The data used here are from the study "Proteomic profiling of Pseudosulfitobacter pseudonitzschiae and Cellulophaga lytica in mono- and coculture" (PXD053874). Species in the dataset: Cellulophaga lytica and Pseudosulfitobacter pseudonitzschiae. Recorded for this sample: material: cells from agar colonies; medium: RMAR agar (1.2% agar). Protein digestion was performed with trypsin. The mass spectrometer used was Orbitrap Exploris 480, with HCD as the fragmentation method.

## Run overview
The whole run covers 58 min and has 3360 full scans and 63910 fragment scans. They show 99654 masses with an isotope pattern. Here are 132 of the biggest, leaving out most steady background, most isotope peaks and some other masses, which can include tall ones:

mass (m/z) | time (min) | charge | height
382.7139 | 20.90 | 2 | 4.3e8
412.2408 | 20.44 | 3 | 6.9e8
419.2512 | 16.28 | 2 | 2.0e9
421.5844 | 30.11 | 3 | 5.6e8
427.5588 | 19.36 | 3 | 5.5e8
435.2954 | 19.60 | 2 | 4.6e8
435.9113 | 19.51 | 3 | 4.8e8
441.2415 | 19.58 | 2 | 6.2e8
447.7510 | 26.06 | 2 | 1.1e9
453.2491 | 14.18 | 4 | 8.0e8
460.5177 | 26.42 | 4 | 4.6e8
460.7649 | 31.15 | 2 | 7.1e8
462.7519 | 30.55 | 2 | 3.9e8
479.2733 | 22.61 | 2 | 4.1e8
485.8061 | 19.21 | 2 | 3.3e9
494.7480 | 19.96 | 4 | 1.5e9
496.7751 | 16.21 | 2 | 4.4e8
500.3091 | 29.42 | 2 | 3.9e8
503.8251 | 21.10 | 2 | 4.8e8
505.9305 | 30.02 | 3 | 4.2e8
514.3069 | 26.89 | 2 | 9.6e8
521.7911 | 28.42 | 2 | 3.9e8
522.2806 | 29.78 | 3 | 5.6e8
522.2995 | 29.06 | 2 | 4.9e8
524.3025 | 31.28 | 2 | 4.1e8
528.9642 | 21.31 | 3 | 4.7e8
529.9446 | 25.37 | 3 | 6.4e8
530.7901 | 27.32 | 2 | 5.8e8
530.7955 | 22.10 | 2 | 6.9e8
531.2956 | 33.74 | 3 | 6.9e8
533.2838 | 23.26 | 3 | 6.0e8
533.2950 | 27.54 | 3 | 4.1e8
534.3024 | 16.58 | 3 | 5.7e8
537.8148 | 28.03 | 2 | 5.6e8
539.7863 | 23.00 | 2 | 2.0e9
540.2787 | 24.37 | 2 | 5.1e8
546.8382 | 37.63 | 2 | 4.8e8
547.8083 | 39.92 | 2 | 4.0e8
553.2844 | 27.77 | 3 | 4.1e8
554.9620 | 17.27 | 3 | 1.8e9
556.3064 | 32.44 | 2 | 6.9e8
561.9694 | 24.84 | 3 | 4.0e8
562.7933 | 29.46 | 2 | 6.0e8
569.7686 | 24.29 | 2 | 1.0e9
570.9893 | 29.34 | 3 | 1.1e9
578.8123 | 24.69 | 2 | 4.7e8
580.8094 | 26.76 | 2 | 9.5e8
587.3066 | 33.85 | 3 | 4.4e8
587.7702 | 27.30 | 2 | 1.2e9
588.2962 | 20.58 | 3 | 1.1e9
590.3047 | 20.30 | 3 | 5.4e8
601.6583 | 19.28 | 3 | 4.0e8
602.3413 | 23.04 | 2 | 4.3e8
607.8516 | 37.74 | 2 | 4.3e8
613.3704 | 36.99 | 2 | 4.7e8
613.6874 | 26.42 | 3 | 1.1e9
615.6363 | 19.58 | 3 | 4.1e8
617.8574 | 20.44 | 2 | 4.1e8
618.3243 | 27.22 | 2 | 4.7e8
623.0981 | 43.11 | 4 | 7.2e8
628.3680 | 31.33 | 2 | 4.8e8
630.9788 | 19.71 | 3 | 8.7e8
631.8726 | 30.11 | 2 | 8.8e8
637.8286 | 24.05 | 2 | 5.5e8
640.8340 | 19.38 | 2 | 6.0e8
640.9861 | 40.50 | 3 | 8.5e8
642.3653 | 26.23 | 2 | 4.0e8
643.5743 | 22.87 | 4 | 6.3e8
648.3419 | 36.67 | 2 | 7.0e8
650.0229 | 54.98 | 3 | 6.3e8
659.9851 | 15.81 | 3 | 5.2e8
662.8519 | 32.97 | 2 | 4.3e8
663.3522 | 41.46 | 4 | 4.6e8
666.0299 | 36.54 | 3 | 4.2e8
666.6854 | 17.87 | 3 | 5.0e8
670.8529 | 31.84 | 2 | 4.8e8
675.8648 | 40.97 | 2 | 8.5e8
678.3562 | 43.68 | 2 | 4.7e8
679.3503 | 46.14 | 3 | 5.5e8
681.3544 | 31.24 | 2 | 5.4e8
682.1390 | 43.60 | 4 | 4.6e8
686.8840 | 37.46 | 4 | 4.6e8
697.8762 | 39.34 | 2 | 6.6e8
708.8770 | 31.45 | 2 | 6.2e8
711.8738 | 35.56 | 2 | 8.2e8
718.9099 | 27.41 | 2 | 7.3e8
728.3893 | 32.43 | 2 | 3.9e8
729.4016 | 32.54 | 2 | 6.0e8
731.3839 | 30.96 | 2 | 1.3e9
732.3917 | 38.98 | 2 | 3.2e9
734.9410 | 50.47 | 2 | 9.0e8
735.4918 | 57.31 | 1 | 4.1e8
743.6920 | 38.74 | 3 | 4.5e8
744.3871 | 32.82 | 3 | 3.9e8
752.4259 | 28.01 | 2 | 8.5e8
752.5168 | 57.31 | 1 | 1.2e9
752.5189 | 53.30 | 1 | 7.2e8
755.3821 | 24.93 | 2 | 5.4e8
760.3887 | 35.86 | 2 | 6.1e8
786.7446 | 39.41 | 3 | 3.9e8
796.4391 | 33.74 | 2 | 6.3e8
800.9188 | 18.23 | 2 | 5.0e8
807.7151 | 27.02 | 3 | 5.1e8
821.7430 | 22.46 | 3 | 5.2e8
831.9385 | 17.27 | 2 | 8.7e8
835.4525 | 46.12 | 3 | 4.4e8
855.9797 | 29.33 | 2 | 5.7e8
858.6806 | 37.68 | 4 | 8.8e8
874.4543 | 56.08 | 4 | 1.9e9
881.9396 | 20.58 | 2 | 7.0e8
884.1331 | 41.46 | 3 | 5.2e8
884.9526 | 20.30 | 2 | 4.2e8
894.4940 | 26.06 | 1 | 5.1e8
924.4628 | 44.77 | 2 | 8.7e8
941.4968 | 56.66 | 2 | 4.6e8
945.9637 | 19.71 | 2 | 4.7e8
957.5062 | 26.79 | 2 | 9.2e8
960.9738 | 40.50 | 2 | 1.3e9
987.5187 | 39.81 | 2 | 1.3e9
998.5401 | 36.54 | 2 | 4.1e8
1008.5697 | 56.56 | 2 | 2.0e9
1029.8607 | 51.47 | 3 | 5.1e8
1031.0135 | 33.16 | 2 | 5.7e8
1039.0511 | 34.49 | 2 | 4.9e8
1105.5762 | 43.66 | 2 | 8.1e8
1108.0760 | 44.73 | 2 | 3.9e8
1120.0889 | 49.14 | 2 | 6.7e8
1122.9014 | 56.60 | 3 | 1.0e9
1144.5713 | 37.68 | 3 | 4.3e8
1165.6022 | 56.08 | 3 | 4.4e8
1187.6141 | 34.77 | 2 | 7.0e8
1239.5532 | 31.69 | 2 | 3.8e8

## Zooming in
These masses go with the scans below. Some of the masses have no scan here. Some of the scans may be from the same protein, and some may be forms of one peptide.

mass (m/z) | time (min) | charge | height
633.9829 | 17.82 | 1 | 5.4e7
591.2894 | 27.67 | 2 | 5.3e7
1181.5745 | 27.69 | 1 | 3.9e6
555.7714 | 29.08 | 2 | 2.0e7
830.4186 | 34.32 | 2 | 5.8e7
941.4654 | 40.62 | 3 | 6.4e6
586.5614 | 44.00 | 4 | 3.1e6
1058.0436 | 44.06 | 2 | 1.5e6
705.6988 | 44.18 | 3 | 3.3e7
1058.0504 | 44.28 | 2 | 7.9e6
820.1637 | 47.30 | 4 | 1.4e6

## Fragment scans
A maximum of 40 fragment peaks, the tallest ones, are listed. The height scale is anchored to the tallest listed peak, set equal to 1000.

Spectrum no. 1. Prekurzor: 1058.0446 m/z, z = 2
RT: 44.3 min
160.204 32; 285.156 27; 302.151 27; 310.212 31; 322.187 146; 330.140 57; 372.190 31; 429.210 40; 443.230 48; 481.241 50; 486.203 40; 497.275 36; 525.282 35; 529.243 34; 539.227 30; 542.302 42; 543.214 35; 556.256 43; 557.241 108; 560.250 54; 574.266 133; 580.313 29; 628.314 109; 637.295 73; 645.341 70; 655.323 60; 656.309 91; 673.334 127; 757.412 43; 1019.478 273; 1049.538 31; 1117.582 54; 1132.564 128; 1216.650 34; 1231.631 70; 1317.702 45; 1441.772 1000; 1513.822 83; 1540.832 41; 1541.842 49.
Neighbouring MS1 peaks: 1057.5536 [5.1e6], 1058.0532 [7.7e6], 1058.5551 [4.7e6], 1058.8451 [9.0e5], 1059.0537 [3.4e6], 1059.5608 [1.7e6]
Identified fragments: 1117.582 (y10), 1216.650 (y11 +V), 1317.702 (y12 +T), 1513.822 (y14 +PV), 757.412 (y14 2+)
Peptide matches:
* AVEGMNPVTVAEEVSKAVER: 60%

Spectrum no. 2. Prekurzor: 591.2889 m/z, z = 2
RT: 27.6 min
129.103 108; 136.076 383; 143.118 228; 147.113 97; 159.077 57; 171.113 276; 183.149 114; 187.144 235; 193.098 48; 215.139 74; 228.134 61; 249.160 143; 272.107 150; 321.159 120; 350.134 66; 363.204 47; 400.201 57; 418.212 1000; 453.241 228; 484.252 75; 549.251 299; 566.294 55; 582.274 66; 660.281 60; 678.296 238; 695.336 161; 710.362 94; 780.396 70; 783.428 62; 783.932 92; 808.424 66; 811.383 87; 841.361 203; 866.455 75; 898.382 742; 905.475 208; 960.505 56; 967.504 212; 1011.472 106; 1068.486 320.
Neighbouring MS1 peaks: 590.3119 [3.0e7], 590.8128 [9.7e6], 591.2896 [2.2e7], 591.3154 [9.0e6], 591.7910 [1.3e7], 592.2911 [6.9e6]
Identified fragments: 147.113 (y1 +K), 321.159 (y2 +C[+71.0371]), 418.212 (y3 +P), 549.251 (y4 +M), 678.296 (y5 +E), 841.361 (y6 +Y), 898.382 (y7 +G), 1011.472 (y8 +L), 1068.486 (y9 +G), 171.113 (b2 +LG), 129.103 (y1-H2O), 400.201 (y3-H2O), 660.281 (y5-H2O), 143.118 (a2), 228.134 (int(GLG)), 272.107 (int(PC[+71.0371])), 350.134 (int(GYE)), 136.076 (imm(Y))
Peptide matches:
* LGLGYEMPC[+71.0371]K: 90%

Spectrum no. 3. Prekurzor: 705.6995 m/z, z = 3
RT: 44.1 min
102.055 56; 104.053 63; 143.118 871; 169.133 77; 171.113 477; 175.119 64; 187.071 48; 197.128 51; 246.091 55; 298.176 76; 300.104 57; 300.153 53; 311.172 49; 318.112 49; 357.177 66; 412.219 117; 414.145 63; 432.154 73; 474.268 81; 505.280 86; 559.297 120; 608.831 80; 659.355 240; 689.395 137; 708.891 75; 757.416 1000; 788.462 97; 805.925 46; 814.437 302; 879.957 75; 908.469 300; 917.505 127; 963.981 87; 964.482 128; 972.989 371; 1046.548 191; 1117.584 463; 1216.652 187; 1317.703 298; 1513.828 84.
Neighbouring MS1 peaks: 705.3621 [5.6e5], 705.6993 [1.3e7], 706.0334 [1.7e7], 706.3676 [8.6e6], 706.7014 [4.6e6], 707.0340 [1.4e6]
Identified fragments: 175.119 (y1 +R), 474.268 (y4 +AVE), 689.395 (y6 +SK), 788.462 (y7 +V), 917.505 (y8 +E), 1046.548 (y9 +E), 1117.584 (y10 +A), 559.297 (y10 2+), 1216.652 (y11 +V), 608.831 (y11 2+), 1317.703 (y12 +T), 659.355 (y12 2+), 708.891 (y13 2+ +V), 1513.828 (y14 +P), 757.416 (y14 2+), 814.437 (y15 2+ +N), 879.957 (y16 2+ +M), 908.469 (y17 2+ +G), 972.989 (y18 2+ +E), 171.113 (b2 +AV), 300.153 (b3 +E), 357.177 (b4 +G), 805.925 (y15-NH3 2+), 963.981 (y18-H2O 2+), 964.482 (y18-NH3 2+), 143.118 (a2), 169.133 (int(PV-CO)), 187.071 (int(EG)), 197.128 (int(PV)), 246.091 (int(MN)), 298.176 (int(PVT)), 300.104 (int(EGM-H2O)), 311.172 (int(NPV)), 318.112 (int(EGM)), 412.219 (int(NPVT)), 432.154 (int(EGMN)), 102.055 (imm(E)), 104.053 (imm(M))
Peptide matches:
* AVEGMNPVTVAEEVSKAVER: 99%

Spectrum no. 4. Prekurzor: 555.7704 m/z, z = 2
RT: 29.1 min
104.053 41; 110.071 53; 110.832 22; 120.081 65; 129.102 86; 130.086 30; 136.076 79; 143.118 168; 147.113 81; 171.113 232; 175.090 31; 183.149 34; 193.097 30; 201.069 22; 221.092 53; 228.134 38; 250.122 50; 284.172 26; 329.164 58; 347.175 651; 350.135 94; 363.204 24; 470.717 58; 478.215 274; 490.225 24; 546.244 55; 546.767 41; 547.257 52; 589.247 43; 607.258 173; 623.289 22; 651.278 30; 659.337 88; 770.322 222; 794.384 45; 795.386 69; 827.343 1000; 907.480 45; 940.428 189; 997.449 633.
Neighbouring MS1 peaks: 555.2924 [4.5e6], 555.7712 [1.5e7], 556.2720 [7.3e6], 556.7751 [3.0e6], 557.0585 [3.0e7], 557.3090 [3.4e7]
Against scan 2, the neutral mass is about 71.04 Da lighter. The peaks in common include that scan's b2 and y1. Shifted by that mass: scan 2's y2 to 250.122, y3 to 347.175, y4 to 478.215, y5 to 607.258, y6 to 770.322.
Identified fragments: 147.113 (y1 +K), 250.122 (y2 +C), 347.175 (y3 +P), 478.215 (y4 +M), 607.258 (y5 +E), 770.322 (y6 +Y), 827.343 (y7 +G), 940.428 (y8 +L), 470.717 (y8 2+), 997.449 (y9 +G), 171.113 (b2 +LG), 129.102 (y1-H2O), 130.086 (y1-NH3), 329.164 (y3-H2O), 589.247 (y5-H2O), 490.225 (y9-H2O 2+), 143.118 (a2), 546.767 (p-H2O 2+), 547.257 (p-NH3 2+), 193.097 (int(GY-CO)), 201.069 (int(PC)), 221.092 (int(GY)), 228.134 (int(GLG)), 350.135 (int(GYE)), 104.053 (imm(M)), 136.076 (imm(Y))
Peptide matches:
* LGLGYEMPCK: 90%

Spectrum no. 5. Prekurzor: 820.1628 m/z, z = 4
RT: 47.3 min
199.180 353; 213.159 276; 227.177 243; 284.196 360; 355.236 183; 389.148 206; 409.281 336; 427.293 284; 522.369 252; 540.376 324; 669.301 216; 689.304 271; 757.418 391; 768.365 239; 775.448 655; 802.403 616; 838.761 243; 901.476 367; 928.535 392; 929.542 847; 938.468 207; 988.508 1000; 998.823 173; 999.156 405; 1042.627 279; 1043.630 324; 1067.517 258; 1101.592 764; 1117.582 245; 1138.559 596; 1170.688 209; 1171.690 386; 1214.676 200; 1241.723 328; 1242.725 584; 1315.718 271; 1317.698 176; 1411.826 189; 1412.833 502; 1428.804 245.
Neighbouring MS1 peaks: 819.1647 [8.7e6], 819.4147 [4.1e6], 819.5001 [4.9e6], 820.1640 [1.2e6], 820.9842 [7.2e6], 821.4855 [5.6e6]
Compared with scan 3, the neutral mass is about 1162.55 Da heavier. Recurring here: that scan's y10, y12 and y14 2+.
Identified fragments: 1117.582 (y10), 1317.698 (y12 +TV), 757.418 (y14 2+ +PV), 838.761 (y23 3+), 998.823 (y27 3+), 284.196 (b3 +LGL), 999.156 (y27 3+ iso1)
Peptide matches:
* LGLGYEMPC[+71.0371]KAVEGMNPVTVAEEVSKAVER: 60%
Probable co-eluting peptide: IVITLLSVLEQNNGK, charge 2, m/z 820.98; its peaks: 213.159 (b2), 427.293 (b4), 540.376 (b5), 802.403 (y7), 901.476 (y8), 988.508 (y9), 1101.592 (y10), 1214.676 (y11), 1315.718 (y12), 1428.804 (y13)

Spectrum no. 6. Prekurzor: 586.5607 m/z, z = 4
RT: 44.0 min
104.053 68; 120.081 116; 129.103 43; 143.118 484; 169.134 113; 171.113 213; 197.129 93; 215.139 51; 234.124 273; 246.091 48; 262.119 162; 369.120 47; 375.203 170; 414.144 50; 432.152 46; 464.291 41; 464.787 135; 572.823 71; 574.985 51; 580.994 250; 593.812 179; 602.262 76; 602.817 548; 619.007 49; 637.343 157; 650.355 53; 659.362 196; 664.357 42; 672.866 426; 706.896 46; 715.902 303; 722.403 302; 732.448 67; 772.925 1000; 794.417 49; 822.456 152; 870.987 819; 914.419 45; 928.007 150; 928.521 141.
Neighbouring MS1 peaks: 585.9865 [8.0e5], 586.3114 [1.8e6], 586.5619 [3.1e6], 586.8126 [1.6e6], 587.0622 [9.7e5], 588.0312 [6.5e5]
Identified fragments: 572.823 (y10 2+), 637.343 (y11 2+ +E), 672.866 (y12 2+ +A), 722.403 (y13 2+ +V), 772.925 (y14 2+ +T), 822.456 (y15 2+ +V), 870.987 (y16 2+ +P), 580.994 (y16 3+), 928.007 (y17 2+ +N), 619.007 (y17 3+), 171.113 (b2 +AV), 602.262 (b6), 664.357 (y12-NH3 2+), 143.118 (a2), 169.134 (int(PV-CO)), 197.129 (int(PV)), 246.091 (int(MN)), 432.152 (int(EGMN)), 104.053 (imm(M))
Peptide matches:
* AVEGMNPVTVAEEVSKAVERAR via the M+1 peak: 90%

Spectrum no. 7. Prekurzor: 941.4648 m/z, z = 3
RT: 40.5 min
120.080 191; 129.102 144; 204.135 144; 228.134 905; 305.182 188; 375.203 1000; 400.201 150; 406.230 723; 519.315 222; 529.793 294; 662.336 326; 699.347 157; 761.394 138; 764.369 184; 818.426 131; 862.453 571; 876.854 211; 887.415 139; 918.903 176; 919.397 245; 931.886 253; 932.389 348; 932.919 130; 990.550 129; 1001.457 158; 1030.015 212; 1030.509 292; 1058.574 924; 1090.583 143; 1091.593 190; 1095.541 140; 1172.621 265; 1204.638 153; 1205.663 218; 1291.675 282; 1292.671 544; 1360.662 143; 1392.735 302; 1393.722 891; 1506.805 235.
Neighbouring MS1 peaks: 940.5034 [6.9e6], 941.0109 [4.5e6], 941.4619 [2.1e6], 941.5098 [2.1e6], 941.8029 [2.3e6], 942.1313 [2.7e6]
Identified fragments: 662.336 (y6), 761.394 (y7 +V), 862.453 (y8 +T), 1058.574 (y10 +PV), 529.793 (y10 2+), 1172.621 (y11 +N), 1360.662 (y13 +GM), 1030.015 (y19 2+), 1095.541 (y20 2+ +M), 764.369 (b7), 129.102 (y1-H2O), 400.201 (int(PC[+71.0371]K)), 699.347 (int(PC[+71.0371]KAVE)), 1030.509 (y19 2+ iso1)
Peptide matches:
* LGLGYEMPC[+71.0371]KAVEGMNPVTVAEEVSK: 90%
Probable co-eluting peptide: INFLTSNTEDLLITTGK, charge 2, m/z 940.51; its peaks: 204.135 (y2), 228.134 (b2), 305.182 (y3), 375.203 (b3), 406.230 (y4), 519.315 (y5), 1204.638 (y11), 1291.675 (y12)

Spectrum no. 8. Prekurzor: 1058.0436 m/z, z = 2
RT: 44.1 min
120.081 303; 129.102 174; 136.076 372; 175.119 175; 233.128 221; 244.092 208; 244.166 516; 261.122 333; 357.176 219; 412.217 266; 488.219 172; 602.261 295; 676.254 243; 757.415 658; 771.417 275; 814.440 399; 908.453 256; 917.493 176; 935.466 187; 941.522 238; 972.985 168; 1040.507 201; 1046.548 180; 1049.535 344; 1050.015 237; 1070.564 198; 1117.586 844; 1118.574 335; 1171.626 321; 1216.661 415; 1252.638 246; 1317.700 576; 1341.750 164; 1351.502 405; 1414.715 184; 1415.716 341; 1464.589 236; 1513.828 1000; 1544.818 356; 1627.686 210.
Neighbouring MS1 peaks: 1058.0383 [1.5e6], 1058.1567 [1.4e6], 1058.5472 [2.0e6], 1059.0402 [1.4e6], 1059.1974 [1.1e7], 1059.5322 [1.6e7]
The same neutral mass as scan 3, in a different charge state and at about the same time. Shared peaks include scan 3's y10, y11, y12, y14, y14 2+, y15 2+, y17 2+ and y18 2+.
Identified fragments: 175.119 (y1 +R), 917.493 (y8), 1046.548 (y9 +E), 1117.586 (y10 +A), 1216.661 (y11 +V), 1317.700 (y12 +T), 1513.828 (y14 +PV), 757.415 (y14 2+), 814.440 (y15 2+ +N), 908.453 (y17 2+ +GM), 972.985 (y18 2+ +E), 357.176 (b4), 488.219 (b5 +M), 602.261 (b6 +N), 1049.535 (p-NH3 2+), 412.217 (int(NPVT))
Peptide matches:
* AVEGMNPVTVAEEVSKAVER: 99%

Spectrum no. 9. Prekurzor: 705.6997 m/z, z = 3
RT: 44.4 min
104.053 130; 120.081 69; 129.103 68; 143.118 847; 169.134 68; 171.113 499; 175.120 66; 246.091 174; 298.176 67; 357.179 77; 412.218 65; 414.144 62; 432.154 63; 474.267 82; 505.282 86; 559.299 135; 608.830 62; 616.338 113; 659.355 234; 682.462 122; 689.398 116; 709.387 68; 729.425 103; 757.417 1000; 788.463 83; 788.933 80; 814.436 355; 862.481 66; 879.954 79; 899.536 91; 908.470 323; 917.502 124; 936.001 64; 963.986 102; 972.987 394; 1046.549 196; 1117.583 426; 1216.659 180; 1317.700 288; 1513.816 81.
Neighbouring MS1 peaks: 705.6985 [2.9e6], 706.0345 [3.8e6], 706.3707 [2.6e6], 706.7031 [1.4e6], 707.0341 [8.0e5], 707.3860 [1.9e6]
The same precursor as scan 3 and at about the same time. Recurring here: scan 3's y12, y12 2+, y14, y14 2+, y15 2+, y16 2+, y17 2+ and y18 2+.
Identified fragments: 175.120 (y1 +R), 474.267 (y4 +AVE), 689.398 (y6 +SK), 788.463 (y7 +V), 917.502 (y8 +E), 1046.549 (y9 +E), 1117.583 (y10 +A), 559.299 (y10 2+), 1216.659 (y11 +V), 608.830 (y11 2+), 1317.700 (y12 +T), 659.355 (y12 2+), 1513.816 (y14 +PV), 757.417 (y14 2+), 814.436 (y15 2+ +N), 879.954 (y16 2+ +M), 908.470 (y17 2+ +G), 972.987 (y18 2+ +E), 171.113 (b2 +AV), 357.179 (b4 +EG), 963.986 (y18-H2O 2+), 143.118 (a2), 246.091 (int(MN)), 298.176 (int(PVT)), 412.218 (int(NPVT)), 432.154 (int(EGMN)), 104.053 (imm(M))
Peptide matches:
* AVEGMNPVTVAEEVSKAVER: 99%

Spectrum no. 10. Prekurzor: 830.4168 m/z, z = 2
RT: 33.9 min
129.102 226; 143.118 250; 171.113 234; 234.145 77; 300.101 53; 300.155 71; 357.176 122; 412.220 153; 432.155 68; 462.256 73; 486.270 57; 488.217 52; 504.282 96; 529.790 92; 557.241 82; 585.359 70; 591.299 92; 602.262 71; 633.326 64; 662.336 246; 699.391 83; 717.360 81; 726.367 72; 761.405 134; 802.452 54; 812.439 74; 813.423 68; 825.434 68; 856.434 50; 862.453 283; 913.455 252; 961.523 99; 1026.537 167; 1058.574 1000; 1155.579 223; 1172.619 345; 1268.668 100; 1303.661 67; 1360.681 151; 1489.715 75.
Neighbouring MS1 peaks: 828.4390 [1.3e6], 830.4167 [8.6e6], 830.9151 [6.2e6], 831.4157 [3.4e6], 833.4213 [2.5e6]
Compared with scan 8, the neutral mass is about 455.25 Da lighter. The peaks in common include that scan's b4, b5 and b6. Moved by the same mass: scan 8's y9 to 591.299 (y5 here), y10 to 662.336 (y6 here), y11 to 761.405 (y7 here), y12 to 862.453 (y8 here), y14 to 1058.574 (y10 here).
Identified fragments: 234.145 (y2 +SK), 462.256 (y4 +EV), 591.299 (y5 +E), 662.336 (y6 +A), 761.405 (y7 +V), 862.453 (y8 +T), 961.523 (y9 +V), 1058.574 (y10 +P), 529.790 (y10 2+), 1172.619 (y11 +N), 1303.661 (y12 +M), 1360.681 (y13 +G), 1489.715 (y14 +E), 171.113 (b2 +AV), 300.155 (b3 +E), 357.176 (b4 +G), 488.217 (b5 +M), 602.262 (b6 +N), 129.102 (y1-H2O), 143.118 (a2), 412.220 (int(NPVT)), 432.155 (int(EGMN))
Peptide matches:
* AVEGMNPVTVAEEVSK: 99%

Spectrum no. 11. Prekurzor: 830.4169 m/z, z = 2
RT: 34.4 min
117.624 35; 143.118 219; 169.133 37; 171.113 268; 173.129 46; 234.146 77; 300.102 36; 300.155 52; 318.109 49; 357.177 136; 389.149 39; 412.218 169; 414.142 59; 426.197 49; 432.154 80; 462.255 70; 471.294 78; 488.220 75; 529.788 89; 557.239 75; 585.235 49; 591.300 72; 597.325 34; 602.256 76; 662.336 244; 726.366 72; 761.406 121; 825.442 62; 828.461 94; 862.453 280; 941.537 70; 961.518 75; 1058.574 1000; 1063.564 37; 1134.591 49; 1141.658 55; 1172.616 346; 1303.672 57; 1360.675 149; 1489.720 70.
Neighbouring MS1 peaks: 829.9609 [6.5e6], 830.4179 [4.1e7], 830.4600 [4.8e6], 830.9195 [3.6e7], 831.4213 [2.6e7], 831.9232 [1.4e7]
Same precursor as scan 10. Shared peaks include scan 10's y8, y9, y10, y10 2+, y11, y12, y13 and y14.
Identified fragments: 234.146 (y2 +SK), 462.255 (y4 +EV), 591.300 (y5 +E), 662.336 (y6 +A), 761.406 (y7 +V), 862.453 (y8 +T), 961.518 (y9 +V), 1058.574 (y10 +P), 529.788 (y10 2+), 1172.616 (y11 +N), 1303.672 (y12 +M), 1360.675 (y13 +G), 1489.720 (y14 +E), 171.113 (b2 +AV), 300.155 (b3 +E), 357.177 (b4 +G), 488.220 (b5 +M), 602.256 (b6 +N), 585.235 (b6-NH3), 143.118 (a2), 300.102 (int(EGM-H2O)), 318.109 (int(EGM)), 412.218 (int(NPVT)), 432.154 (int(EGMN)), 597.325 (int(PVTVAE))
Peptide matches:
* AVEGMNPVTVAEEVSK: 99%
Probable co-eluting peptide: SIGPYSLITQQPLGGK, charge 2, m/z 829.96; its peaks: 471.294 (y5), 828.461 (y8), 941.537 (y9), 1141.658 (y11)

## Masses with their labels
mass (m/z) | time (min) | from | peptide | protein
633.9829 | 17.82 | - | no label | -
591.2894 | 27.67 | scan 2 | LGLGYEMPC[+71.0371]K | pdhA
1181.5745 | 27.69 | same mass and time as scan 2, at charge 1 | LGLGYEMPC[+71.0371]K | pdhA
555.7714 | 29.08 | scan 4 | LGLGYEMPCK | pdhA
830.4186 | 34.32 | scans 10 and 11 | AVEGMNPVTVAEEVSK | pdhA
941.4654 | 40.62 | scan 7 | LGLGYEMPC[+71.0371]KAVEGMNPVTVAEEVSK | pdhA
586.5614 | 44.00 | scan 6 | AVEGMNPVTVAEEVSKAVERAR via the M+1 peak | pdhA
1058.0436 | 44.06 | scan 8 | AVEGMNPVTVAEEVSKAVER | pdhA
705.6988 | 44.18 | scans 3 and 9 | AVEGMNPVTVAEEVSKAVER | pdhA
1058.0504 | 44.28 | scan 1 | AVEGMNPVTVAEEVSKAVER (uncertain) | pdhA, if the peptide is right
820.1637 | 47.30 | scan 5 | LGLGYEMPC[+71.0371]KAVEGMNPVTVAEEVSKAVER (uncertain) | pdhA, if the peptide is right

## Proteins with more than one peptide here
- Scans 2, 3, 4, 6, 7, 8, 9, 10 and 11: 5 peptides of Pyruvate dehydrogenase E1 component subunit alpha (pdhA, F0REB7). These scans cover residues 196-227 of its 332 residues. Scans 1 and 5 may belong here too.